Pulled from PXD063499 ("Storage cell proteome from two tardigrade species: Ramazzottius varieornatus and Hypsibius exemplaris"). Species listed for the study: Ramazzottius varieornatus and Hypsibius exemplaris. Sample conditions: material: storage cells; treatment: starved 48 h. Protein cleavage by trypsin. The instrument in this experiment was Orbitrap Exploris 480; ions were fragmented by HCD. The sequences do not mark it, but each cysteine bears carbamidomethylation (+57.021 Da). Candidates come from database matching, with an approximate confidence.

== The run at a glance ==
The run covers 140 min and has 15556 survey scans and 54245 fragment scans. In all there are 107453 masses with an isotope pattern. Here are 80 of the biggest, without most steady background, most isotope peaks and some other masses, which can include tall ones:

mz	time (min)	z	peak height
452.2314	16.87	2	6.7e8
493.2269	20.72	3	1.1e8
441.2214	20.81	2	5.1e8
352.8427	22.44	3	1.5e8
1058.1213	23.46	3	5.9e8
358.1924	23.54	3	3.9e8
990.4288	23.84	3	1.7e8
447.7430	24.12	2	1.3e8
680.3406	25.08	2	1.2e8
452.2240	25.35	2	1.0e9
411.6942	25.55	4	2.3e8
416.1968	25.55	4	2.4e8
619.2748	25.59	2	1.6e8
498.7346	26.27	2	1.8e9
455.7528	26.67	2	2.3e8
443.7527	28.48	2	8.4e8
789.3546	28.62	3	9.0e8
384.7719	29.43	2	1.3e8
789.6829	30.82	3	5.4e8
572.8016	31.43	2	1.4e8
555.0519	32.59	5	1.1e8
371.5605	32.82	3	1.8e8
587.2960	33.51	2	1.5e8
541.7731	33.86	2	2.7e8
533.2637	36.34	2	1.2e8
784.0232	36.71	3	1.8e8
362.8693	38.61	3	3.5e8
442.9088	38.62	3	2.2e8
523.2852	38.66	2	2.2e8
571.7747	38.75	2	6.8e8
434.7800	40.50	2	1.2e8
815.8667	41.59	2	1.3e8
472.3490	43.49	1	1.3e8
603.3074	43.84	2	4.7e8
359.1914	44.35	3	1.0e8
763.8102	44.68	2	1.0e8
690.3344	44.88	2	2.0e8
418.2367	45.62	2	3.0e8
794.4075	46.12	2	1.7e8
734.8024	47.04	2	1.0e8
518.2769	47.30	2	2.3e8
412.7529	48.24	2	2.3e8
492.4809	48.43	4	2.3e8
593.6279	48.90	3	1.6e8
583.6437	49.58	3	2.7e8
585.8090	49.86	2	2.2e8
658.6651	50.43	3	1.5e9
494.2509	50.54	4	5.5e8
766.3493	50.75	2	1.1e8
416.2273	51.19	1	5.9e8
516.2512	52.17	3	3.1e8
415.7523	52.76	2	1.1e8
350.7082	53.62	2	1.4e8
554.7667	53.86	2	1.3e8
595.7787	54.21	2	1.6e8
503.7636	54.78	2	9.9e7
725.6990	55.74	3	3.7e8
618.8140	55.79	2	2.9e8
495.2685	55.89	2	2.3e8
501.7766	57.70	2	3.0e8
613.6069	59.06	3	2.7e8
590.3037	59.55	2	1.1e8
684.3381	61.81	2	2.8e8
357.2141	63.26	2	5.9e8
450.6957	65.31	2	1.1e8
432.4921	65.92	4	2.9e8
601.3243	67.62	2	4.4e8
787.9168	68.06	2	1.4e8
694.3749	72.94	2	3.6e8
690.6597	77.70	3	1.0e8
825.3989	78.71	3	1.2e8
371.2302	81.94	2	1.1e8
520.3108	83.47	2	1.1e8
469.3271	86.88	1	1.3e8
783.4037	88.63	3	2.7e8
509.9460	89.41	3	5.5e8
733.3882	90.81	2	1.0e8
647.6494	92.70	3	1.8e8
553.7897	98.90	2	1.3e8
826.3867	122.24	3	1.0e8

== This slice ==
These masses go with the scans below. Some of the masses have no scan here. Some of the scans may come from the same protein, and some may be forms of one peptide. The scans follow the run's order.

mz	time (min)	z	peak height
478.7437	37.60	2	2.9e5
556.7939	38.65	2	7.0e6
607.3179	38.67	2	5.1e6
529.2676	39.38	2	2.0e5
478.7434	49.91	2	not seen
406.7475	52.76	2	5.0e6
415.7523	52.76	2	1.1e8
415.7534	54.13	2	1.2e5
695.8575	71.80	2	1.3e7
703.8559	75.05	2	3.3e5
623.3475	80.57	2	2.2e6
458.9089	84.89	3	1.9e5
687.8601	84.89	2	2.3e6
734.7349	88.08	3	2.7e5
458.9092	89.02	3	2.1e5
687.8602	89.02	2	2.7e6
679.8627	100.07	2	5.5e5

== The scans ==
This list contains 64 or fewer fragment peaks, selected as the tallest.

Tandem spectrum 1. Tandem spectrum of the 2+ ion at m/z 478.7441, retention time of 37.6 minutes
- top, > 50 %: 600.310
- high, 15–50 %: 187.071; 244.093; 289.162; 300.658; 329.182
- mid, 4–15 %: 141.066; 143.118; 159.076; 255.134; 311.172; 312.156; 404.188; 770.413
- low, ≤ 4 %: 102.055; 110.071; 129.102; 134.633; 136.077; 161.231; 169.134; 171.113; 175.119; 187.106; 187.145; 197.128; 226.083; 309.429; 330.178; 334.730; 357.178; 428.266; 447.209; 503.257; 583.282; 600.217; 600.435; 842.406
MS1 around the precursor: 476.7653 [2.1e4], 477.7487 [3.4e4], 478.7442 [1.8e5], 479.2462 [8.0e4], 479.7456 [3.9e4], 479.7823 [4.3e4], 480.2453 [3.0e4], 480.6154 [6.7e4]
Likeliest peptide: GEGLPVDNR
Probability correct: 99%
Peak annotations:
y1 175.119
y2 289.162
y3 404.188
y4 503.257
y5 600.310
y5 2+ 300.658
y7 770.413
b2 187.071
b3 244.093
b4 357.178
y5-NH3 583.282
b3-H2O 226.083
a2 159.076
a4 329.182
internal GL-CO 143.118
internal PV-CO 169.134
internal GL 171.113
internal PV 197.128
internal PVD 312.156
imm(E) 102.055

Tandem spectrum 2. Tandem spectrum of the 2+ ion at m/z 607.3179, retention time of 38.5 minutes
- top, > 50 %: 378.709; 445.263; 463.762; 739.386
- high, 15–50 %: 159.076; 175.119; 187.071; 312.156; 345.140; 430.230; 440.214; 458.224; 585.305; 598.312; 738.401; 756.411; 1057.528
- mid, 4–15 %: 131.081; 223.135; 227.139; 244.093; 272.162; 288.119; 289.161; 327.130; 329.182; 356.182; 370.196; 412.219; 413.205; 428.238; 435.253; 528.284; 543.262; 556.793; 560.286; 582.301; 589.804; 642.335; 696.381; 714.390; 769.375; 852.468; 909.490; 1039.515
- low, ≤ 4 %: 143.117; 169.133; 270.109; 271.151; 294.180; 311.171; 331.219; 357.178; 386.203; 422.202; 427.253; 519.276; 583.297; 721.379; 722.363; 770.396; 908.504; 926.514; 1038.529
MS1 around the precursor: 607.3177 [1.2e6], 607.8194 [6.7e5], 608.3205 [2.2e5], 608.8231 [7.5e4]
Likeliest peptide: TGEGLPVDNRR
Probability correct: 99%
Peak annotations:
y1 175.119
y2 331.219
y3 445.263
y4 560.286
y6 756.411
y6 2+ 378.709
y7 2+ 435.253
y8 926.514
y8 2+ 463.762
y9 2+ 528.284
y10 2+ 556.793
b2 159.076
b3 288.119
b4 345.140
b5 458.224
b8 769.375
b10 1039.515
y3-H2O 427.253
y3-NH3 428.238
y4-NH3 543.262
y5-NH3 642.335
y6-H2O 738.401
y6-NH3 739.386
y6-NH3 2+ 370.196
y7-NH3 852.468
y8-H2O 908.504
y8-NH3 909.490
y9-NH3 1038.529
y9-H2O 2+ 519.276
b3-H2O 270.109
b4-H2O 327.130
b5-H2O 440.214
a2 131.081
a5 430.230
precursor-H2O 2+ 598.312
internal GE 187.071
internal GEG 244.093
internal NR 271.151
internal PVD 312.156
internal GEGL 357.178
internal PVDNR 582.301

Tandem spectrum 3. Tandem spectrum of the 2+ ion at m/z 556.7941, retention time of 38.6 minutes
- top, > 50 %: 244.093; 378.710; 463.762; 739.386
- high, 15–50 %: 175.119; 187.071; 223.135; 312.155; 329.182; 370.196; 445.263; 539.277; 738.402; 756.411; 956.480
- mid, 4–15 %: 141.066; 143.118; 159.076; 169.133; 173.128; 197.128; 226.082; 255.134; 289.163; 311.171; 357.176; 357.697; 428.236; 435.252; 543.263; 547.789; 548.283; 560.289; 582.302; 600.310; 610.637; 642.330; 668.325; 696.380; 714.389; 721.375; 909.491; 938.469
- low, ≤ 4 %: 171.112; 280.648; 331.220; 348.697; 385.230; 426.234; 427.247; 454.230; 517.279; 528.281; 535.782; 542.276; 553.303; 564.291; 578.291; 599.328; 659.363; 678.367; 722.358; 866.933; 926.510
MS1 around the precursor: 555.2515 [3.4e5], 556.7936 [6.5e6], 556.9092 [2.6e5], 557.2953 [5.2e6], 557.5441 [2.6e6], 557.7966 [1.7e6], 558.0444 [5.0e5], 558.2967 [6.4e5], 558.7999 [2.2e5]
Relative to scan 2, this peptide measures about 101.05 Da lighter. The two peak together, so the shorter may have broken off the longer in the ion source. Shared peaks include that scan's y3, y4, y6, y6 2+, y7 2+, y8, y8 2+ and y9 2+. Moved by the same mass: that scan's b3 to 187.071 (b2 here), b4 to 244.093 (b3 here), b5 to 357.176 (b4 here), b8 to 668.325 (b7 here), b10 to 938.469 (b9 here).
Likeliest peptide: GEGLPVDNRR
Probability correct: 99%
Peak annotations:
y1 175.119
y2 331.220
y3 445.263
y4 560.289
y5 659.363
y6 756.411
y6 2+ 378.710
y7 2+ 435.252
y8 926.510
y8 2+ 463.762
y9 2+ 528.281
b2 187.071
b3 244.093
b4 357.176
b5 454.230
b6 553.303
b7 668.325
b9 938.469
y3-NH3 428.236
y4-H2O 542.276
y4-NH3 543.263
y5-NH3 642.330
y6-H2O 738.402
y6-NH3 739.386
y6-NH3 2+ 370.196
y8-NH3 909.491
b3-H2O 226.082
a2 159.076
a4 329.182
a5 426.234
precursor-H2O 2+ 547.789
precursor-NH3 2+ 548.283
internal GL-CO 143.118
internal PV-CO 169.133
internal GL 171.112
internal PV 197.128
internal PVD 312.155
internal PVDNR 582.302

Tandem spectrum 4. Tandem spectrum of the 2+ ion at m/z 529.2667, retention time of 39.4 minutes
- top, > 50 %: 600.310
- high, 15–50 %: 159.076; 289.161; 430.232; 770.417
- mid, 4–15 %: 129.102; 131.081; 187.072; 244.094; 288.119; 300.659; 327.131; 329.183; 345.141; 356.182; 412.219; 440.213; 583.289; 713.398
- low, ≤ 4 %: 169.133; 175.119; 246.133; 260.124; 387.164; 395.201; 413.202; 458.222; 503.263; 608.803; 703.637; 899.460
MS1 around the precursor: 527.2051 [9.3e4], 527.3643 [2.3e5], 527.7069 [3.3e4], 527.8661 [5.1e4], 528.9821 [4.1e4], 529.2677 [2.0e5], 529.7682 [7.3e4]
Relative to scan 1, this peptide measures about 101.05 Da heavier. The peaks in common include scan 1's y1, y2, y4, y5, y5 2+ and y7. Shifted by that mass: scan 1's b2 to 288.119 (b3 here), b3 to 345.141 (b4 here), b4 to 458.222 (b5 here).
Likeliest peptide: TGEGLPVDNR
Probability correct: 99%
Peak annotations:
y1 175.119
y2 289.161
y4 503.263
y5 600.310
y5 2+ 300.659
y6 713.398
y7 770.417
y8 899.460
b2 159.076
b3 288.119
b4 345.141
b5 458.222
y3-NH3 387.164
y5-NH3 583.289
b4-H2O 327.131
b5-H2O 440.213
a2 131.081
a3 260.124
a5 430.232
internal GE 187.072
internal GEG 244.094

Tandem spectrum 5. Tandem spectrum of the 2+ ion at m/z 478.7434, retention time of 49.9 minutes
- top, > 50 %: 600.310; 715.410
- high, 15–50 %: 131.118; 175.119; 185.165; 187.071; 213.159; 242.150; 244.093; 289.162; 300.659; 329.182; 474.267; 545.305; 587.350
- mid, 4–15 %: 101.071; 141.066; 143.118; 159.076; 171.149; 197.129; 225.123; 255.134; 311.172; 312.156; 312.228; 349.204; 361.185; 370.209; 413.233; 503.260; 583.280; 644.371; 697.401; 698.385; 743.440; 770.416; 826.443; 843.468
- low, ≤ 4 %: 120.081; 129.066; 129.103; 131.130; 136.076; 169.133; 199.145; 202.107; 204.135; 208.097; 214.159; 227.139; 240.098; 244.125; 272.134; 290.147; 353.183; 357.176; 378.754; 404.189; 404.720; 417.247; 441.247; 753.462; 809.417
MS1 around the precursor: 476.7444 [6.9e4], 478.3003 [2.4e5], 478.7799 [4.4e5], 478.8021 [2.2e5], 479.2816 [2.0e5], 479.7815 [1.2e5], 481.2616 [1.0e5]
Same precursor as scan 1, but 12 min later. Shared peaks include scan 1's b4, y1, y2, y3, y4, y5, y5 2+ and y7.
Likeliest peptide: GEGLPVDNR
Probability correct: 99%
Peak annotations:
y1 175.119
y2 289.162
y3 404.189
y4 503.260
y5 600.310
y5 2+ 300.659
y7 770.416
b2 187.071
b3 244.093
b4 357.176
y2-NH3 272.134
y5-NH3 583.280
a2 159.076
a4 329.182
internal PVD 312.156

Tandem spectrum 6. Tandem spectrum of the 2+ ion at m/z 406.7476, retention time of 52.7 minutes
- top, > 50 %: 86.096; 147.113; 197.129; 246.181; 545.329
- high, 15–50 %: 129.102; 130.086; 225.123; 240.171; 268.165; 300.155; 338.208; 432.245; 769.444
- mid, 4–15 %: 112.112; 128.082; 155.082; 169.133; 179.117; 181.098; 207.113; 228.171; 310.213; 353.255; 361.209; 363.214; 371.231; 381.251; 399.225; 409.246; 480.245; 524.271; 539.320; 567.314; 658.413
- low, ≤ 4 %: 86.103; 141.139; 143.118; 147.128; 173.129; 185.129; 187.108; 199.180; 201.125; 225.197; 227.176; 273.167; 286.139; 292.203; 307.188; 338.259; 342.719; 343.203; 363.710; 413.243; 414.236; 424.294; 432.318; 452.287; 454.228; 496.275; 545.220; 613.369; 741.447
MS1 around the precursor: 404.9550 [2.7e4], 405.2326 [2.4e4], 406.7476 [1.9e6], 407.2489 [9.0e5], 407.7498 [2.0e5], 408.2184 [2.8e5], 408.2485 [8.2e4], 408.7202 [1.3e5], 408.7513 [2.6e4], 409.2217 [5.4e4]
Likeliest peptide: AT[-18.0106]LLADVK
Probability correct: 90%
Peak annotations:
y1 147.113
y2 246.181
y3 361.209
y4 432.245
y5 545.329
y5 2+ 273.167
y6 658.413
y7 741.447
y7 2+ 371.231
b2 155.082
b3 268.165
b4 381.251
b5 452.287
b6 567.314
y1-H2O 129.102
y1-NH3 130.086
y2-H2O 228.171
y4-H2O 414.236
a3 240.171
a4 353.255
a5 424.294
a6 539.320
internal T[-18.0106]L-CO 169.133
internal T[-18.0106]L-H2O 179.117
internal LA 185.129
internal T[-18.0106]L 197.129
internal LL-CO 199.180
internal LL 227.176
internal ADV 286.139
internal T[-18.0106]LL-H2O 292.203
internal LAD 300.155
internal T[-18.0106]LL 310.213
internal LADV 399.225
imm(L/I) 86.096

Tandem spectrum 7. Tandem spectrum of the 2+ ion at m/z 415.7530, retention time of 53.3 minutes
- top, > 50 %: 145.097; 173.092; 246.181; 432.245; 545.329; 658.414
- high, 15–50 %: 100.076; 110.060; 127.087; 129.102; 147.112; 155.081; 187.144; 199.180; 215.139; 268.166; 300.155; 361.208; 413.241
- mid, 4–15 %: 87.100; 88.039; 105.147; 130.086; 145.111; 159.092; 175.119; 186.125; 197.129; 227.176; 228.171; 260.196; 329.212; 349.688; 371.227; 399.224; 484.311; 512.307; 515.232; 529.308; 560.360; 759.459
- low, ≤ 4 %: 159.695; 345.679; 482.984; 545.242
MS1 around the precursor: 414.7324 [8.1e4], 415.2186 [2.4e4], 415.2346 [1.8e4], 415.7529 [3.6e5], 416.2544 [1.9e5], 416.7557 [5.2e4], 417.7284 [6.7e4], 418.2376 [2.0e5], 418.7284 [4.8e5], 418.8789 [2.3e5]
Against scan 6, the neutral mass is about 18.01 Da heavier. Recurring here: that scan's y1, y2, y3, y4, y5 and y6. Moved by the same mass: scan 6's b2 to 173.092, y7 to 759.459.
Likeliest peptide: ATLLADVK
Probability correct: 99%
Peak annotations:
y1 147.112
y2 246.181
y3 361.208
y4 432.245
y5 545.329
y6 658.414
y7 759.459
b2 173.092
y1-H2O 129.102
y1-NH3 130.086
y2-H2O 228.171
y7-H2O 2+ 371.227
b2-H2O 155.081
b3-H2O 268.166
a2 145.097
internal TL-CO 187.144
internal TL-H2O 197.129
internal LL-CO 199.180
internal TL 215.139
internal LL 227.176
internal LAD 300.155
internal LADV 399.224
internal LLAD 413.241
imm(D) 88.039

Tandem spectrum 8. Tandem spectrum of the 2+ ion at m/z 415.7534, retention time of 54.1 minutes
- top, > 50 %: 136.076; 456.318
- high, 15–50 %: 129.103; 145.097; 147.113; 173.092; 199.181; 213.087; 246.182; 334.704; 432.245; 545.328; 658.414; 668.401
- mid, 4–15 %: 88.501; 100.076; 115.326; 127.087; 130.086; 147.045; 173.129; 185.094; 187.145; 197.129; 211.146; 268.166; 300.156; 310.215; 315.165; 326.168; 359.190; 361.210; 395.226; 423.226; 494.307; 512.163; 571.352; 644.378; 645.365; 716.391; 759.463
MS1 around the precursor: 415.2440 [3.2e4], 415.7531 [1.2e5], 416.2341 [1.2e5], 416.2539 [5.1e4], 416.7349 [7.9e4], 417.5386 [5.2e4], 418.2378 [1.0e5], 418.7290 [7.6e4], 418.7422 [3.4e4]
Same precursor as scan 7. Shared peaks include scan 7's b2, y1, y2, y3, y4, y5, y6 and y7.
Likeliest peptide: ATLLADVK
Probability correct: 99%
Peak annotations:
y1 147.113
y2 246.182
y3 361.210
y4 432.245
y5 545.328
y6 658.414
y7 759.463
b2 173.092
y1-H2O 129.103
y1-NH3 130.086
b3-H2O 268.166
a2 145.097
internal LAD 300.156

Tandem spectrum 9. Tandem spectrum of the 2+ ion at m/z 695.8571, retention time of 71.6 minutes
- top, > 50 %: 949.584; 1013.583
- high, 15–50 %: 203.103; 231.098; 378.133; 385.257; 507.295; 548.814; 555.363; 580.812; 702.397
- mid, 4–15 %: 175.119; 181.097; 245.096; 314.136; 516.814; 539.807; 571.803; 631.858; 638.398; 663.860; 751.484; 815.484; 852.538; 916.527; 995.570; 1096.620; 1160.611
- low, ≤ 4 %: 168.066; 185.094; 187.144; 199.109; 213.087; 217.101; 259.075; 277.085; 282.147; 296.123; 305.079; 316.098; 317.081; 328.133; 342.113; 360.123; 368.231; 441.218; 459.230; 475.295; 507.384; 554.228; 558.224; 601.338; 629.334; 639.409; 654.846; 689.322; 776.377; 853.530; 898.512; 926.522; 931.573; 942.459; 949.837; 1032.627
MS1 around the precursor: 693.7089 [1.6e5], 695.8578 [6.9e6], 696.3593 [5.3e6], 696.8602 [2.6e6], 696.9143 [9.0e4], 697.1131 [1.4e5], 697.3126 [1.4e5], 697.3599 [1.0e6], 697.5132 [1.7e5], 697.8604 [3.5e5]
Likeliest peptide: TEM[+15.9949]PTIM[+15.9949]GIPIR
Probability correct: 99%
Peak annotations:
y1 175.119
y3 385.257
y5 555.363
y6 702.397
y7 815.484
y8 916.527
y9 1013.583
y9 2+ 507.295
y10 1160.611
y10 2+ 580.812
b2 231.098
b3 378.133
b6 689.322
y3-NH3 368.231
y6-CH4SO 638.398
y7-CH4SO 751.484
y8-H2O 898.512
y9-CH4SO 949.584
y9-H2O 995.570
y9-CH4SO 2+ 475.295
y10-CH4SO 1096.620
y10-CH4SO 2+ 548.814
y10-H2O 2+ 571.803
b2-H2O 213.087
b3-CH4SO 314.136
b3-H2O 360.123
b5-H2O 558.224
b9-CH4SO 942.459
a2 203.103
precursor-CH4SO 2+ 663.860
internal PT-H2O 181.097
internal PT 199.109
internal M[+15.9949]P-CO 217.101
internal M[+15.9949]P 245.096
internal EM[+15.9949]-H2O 259.075
internal EM[+15.9949] 277.085
internal M[+15.9949]PTI 459.230
internal PTIM[+15.9949]GI 629.334

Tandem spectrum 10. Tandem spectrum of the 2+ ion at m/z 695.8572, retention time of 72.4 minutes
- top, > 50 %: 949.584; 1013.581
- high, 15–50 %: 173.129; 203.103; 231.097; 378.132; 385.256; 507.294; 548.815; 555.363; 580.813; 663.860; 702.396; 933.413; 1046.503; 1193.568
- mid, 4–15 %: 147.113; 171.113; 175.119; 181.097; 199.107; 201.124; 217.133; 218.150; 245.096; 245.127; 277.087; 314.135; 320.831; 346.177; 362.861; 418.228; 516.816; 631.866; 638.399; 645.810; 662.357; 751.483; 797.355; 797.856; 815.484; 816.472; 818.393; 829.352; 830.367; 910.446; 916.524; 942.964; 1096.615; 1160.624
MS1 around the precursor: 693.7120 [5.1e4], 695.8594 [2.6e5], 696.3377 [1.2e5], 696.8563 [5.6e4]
The same precursor as scan 9. Shared peaks include scan 9's y5, y6, y7, y8, y9, y9 2+, y10 and y10 2+.
Likeliest peptide: TEM[+15.9949]PTIM[+15.9949]GIPIR
Probability correct: 99%
Peak annotations:
y1 175.119
y3 385.256
y5 555.363
y6 702.396
y7 815.484
y8 916.524
y9 1013.581
y9 2+ 507.294
y10 1160.624
y10 2+ 580.813
b2 231.097
b3 378.132
y6-CH4SO 638.399
y7-CH4SO 751.483
y9-CH4SO 949.584
y10-CH4SO 1096.615
y10-CH4SO 2+ 548.815
b3-CH4SO 314.135
a2 203.103
precursor-CH4SO 2+ 663.860
internal GI 171.113
internal PT-H2O 181.097
internal PT 199.107
internal M[+15.9949]P 245.096
internal EM[+15.9949] 277.087

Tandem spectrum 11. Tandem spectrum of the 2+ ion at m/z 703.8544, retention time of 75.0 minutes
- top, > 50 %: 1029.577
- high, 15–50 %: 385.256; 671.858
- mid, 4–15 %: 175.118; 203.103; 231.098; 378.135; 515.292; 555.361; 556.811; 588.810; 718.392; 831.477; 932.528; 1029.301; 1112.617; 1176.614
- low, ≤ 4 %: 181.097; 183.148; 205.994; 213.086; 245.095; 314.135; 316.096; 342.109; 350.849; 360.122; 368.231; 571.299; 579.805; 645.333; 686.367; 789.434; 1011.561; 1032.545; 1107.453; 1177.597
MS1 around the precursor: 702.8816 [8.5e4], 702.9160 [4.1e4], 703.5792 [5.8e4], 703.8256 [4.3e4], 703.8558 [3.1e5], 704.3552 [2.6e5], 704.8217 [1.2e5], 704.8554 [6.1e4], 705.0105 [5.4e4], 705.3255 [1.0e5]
Compared with scan 10, this peptide measures about 15.99 Da heavier. Recurring here: scan 10's b2, b3, y1, y3 and y5. Shifted by that mass, divided by the ion's charge: scan 10's y6 to 718.392, y7 to 831.477, y8 to 932.528, y9 to 1029.577, y9 2+ to 515.292.
Likeliest peptide: TEM[+15.9949]PTIM[+31.9898]GIPIR
Probability correct: 90%
Peak annotations:
y1 175.118
y3 385.256
y5 555.361
y6 718.392
y7 831.477
y8 932.528
y9 1029.577
y9 2+ 515.292
y10 1176.614
y10 2+ 588.810
b2 231.098
b3 378.135
y3-NH3 368.231
y9-H2O 1011.561
y10-CH4SO 1112.617
y10-CH4SO 2+ 556.811
y10-H2O 2+ 579.805
b2-H2O 213.086
b3-CH4SO 314.135
b3-H2O 360.122
a2 203.103
precursor-CH4SO 2+ 671.858
internal M[+15.9949]P 245.095
internal PTIM[+31.9898]GI 645.333

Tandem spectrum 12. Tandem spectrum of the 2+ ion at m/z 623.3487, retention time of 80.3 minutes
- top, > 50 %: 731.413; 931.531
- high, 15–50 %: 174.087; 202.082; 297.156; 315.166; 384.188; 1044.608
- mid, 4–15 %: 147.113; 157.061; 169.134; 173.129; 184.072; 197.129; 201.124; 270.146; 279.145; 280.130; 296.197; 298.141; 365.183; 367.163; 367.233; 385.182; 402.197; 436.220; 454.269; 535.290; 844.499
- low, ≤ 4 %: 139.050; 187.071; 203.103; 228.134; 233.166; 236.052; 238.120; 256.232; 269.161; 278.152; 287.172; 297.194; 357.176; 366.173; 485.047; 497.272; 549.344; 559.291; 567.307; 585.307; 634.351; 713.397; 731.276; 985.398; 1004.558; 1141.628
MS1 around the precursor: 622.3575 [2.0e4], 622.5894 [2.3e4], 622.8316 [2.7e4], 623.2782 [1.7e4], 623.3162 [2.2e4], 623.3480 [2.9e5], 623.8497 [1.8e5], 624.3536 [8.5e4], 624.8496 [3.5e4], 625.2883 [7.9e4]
Likeliest peptide: NSLSIPVVASMK
Probability correct: 99%
Peak annotations:
y1 147.113
y2 278.152
y3 365.183
y4 436.220
y5 535.290
y6 634.351
y7 731.413
y8 844.499
y9 931.531
y10 1044.608
b2 202.082
b3 315.166
b4 402.197
y7-H2O 713.397
b2-H2O 184.072
b3-H2O 297.156
b3-NH3 298.141
b4-H2O 384.188
b5-H2O 497.272
a2 174.087
a3 287.172
internal PV-CO 169.134
internal SL-CO 173.129
internal PV 197.129
internal SL 201.124
internal PVV 296.197
internal PVVA 367.233
internal PVVAS 454.269
internal PVVASM 585.307

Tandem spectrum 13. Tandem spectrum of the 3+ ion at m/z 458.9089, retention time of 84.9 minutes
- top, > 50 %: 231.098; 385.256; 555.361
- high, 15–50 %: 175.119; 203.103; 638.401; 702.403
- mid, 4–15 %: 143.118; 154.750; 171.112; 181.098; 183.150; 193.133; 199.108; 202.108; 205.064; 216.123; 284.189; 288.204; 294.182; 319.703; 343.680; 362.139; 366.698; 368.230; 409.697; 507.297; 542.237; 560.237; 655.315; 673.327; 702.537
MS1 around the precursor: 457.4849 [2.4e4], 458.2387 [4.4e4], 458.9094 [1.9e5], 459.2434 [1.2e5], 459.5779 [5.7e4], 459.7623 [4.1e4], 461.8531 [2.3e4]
Compared with scan 9, the neutral mass is about 15.99 Da lighter. The peaks in common include scan 9's b2, y1, y3, y5, y6 and y9 2+. Moved by the same mass: that scan's b3 to 362.139, b6 to 673.327.
Likeliest peptide: TEMPTIM[+15.9949]GIPIR
Probability correct: 99%
Peak annotations:
y1 175.119
y2 288.204
y3 385.256
y3 2+ 193.133
y5 555.361
y6 702.403
y9 2+ 507.297
b2 231.098
b3 362.139
b5 560.237
b6 673.327
y3-NH3 368.230
y6-CH4SO 638.401
b5-H2O 542.237
b6-H2O 655.315
a2 203.103
internal GI-CO 143.118
internal GI 171.112
internal PT-H2O 181.098
internal PT 199.108
internal M[+15.9949]G 205.064

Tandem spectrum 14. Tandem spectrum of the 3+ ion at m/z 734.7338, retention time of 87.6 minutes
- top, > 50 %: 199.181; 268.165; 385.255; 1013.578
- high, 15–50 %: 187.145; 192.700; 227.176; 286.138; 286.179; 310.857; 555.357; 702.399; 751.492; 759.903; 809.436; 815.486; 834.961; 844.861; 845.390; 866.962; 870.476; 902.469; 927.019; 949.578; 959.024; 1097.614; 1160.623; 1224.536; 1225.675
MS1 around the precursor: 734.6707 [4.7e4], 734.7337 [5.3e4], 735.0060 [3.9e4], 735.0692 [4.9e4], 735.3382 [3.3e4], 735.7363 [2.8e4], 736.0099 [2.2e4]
Against scan 10, this peptide measures about 811.48 Da heavier. Shared peaks include that scan's y3, y5, y6, y7, y9 and y10.
Likeliest peptide: ATLLADVKTEM[+15.9949]PTIM[+15.9949]GIPIR
Probability correct: 99%
Peak annotations:
y3 385.255
y5 555.357
y6 702.399
y7 815.486
y9 1013.578
y10 1160.623
y13 2+ 759.903
y14 2+ 809.436
y15 2+ 866.962
y16 2+ 902.469
y17 2+ 959.024
b3 286.179
y9-CH4SO 949.578
y16-CH4SO 2+ 870.476
y17-CH4SO 2+ 927.019
b3-H2O 268.165
internal LL-CO 199.181
internal LL 227.176
internal ADV 286.138

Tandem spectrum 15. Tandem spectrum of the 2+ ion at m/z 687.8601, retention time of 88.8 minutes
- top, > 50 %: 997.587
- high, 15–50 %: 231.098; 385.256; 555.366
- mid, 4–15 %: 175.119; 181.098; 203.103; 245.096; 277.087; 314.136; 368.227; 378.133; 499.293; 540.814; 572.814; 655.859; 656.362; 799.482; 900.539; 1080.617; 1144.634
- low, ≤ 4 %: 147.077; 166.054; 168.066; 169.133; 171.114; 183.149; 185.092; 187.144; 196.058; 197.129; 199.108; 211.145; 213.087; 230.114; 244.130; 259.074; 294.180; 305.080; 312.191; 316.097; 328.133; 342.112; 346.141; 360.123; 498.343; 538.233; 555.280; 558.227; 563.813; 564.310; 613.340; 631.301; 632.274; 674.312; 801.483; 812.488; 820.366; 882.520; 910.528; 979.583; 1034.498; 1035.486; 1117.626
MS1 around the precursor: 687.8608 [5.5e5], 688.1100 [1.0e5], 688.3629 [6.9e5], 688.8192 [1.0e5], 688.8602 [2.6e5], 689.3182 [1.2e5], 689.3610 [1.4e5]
Same neutral mass as scan 13, at another charge, but 4 min later. A modification may sit on another residue here, which would move the fragments between the two sites. Shared peaks include scan 13's b2, y1, y3 and y5.
Likeliest peptide: TEM[+15.9949]PTIMGIPIR
Probability correct: 99%
Peak annotations:
y1 175.119
y3 385.256
y4 498.343
y5 555.366
y7 799.482
y8 900.539
y9 997.587
y9 2+ 499.293
y10 1144.634
y10 2+ 572.814
b2 231.098
b3 378.133
b7 820.366
y3-NH3 368.227
y8-H2O 882.520
y9-H2O 979.583
y10-CH4SO 1080.617
y10-CH4SO 2+ 540.814
y10-H2O 2+ 563.813
y10-NH3 2+ 564.310
b2-H2O 213.087
b3-CH4SO 314.136
b3-H2O 360.123
b5-H2O 558.227
a2 203.103
precursor-CH4SO 2+ 655.859
internal GI 171.114
internal PT-H2O 181.098
internal IP-CO 183.149
internal PT 199.108
internal IP 211.145
internal M[+15.9949]P 245.096
internal EM[+15.9949]-H2O 259.074
internal EM[+15.9949] 277.087
internal PTI-H2O 294.180
internal PTI 312.191
internal M[+15.9949]PT-H2O 328.133
internal M[+15.9949]PT 346.141
internal PTIMGI 613.340
precursor-CH4SO 2+ isotope 656.362

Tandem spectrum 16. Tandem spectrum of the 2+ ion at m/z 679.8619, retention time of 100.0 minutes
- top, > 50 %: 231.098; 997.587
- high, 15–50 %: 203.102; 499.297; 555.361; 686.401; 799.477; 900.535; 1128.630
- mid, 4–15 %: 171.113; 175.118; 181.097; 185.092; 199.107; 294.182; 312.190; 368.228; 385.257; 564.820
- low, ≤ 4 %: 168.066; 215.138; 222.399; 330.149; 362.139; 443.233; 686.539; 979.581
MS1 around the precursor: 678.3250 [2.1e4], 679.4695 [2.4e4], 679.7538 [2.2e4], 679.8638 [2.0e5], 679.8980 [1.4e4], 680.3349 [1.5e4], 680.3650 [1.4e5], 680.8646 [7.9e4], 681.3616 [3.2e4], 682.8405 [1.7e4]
Relative to scan 13, the neutral mass is about 16.00 Da lighter. The peaks in common include scan 13's b2, b3, y1, y3 and y5. Moved by the same mass, divided by the ion's charge: scan 13's y6 to 686.401, y9 2+ to 499.297.
Likeliest peptide: TEMPTIMGIPIR
Probability correct: 99%
Peak annotations:
y1 175.118
y3 385.257
y5 555.361
y6 686.401
y7 799.477
y8 900.535
y9 997.587
y9 2+ 499.297
y10 1128.630
y10 2+ 564.820
b2 231.098
b3 362.139
y3-NH3 368.228
y9-H2O 979.581
a2 203.102
internal GI 171.113
internal PT-H2O 181.097
internal PT 199.107
internal TI 215.138
internal PTI-H2O 294.182
internal PTI 312.190
internal MPT 330.149
internal MPTI 443.233

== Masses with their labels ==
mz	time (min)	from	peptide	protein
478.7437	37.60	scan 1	GEGLPVDNR	Vitellogenin (A0A1D1UL42)
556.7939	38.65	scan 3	GEGLPVDNRR	Vitellogenin (A0A1D1UL42)
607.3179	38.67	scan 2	TGEGLPVDNRR	Vitellogenin (A0A1D1UL42)
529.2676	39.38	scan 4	TGEGLPVDNR	Vitellogenin (A0A1D1UL42)
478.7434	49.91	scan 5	GEGLPVDNR	Vitellogenin (A0A1D1UL42)
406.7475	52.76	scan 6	AT[-18.0106]LLADVK	Vitellogenin (A0A1D1UL42)
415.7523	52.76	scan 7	ATLLADVK	Vitellogenin (A0A1D1UL42)
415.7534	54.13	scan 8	ATLLADVK	Vitellogenin (A0A1D1UL42)
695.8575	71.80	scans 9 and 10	TEM[+15.9949]PTIM[+15.9949]GIPIR	Vitellogenin (A0A1D1UL42)
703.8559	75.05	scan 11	TEM[+15.9949]PTIM[+31.9898]GIPIR	Vitellogenin (A0A1D1UL42)
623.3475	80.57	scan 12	NSLSIPVVASMK	Vitellogenin (A0A1D1UL42)
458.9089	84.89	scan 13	TEMPTIM[+15.9949]GIPIR	Vitellogenin (A0A1D1UL42)
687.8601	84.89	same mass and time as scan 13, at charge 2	TEMPTIM[+15.9949]GIPIR	Vitellogenin (A0A1D1UL42)
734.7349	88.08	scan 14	ATLLADVKTEM[+15.9949]PTIM[+15.9949]GIPIR	Vitellogenin (A0A1D1UL42)
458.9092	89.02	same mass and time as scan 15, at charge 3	TEM[+15.9949]PTIMGIPIR	Vitellogenin (A0A1D1UL42)
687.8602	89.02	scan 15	TEM[+15.9949]PTIMGIPIR	Vitellogenin (A0A1D1UL42)
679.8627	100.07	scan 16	TEMPTIMGIPIR	Vitellogenin (A0A1D1UL42)

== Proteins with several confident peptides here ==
- Scans 1, 2, 3, 4, 5, 6, 7, 8, 9, 10, 11, 12, 13, 14, 15 and 16: 8 peptides of Vitellogenin (RvY_01073-1, A0A1D1UL42). These scans cover residues 940-982 of its 1785 residues.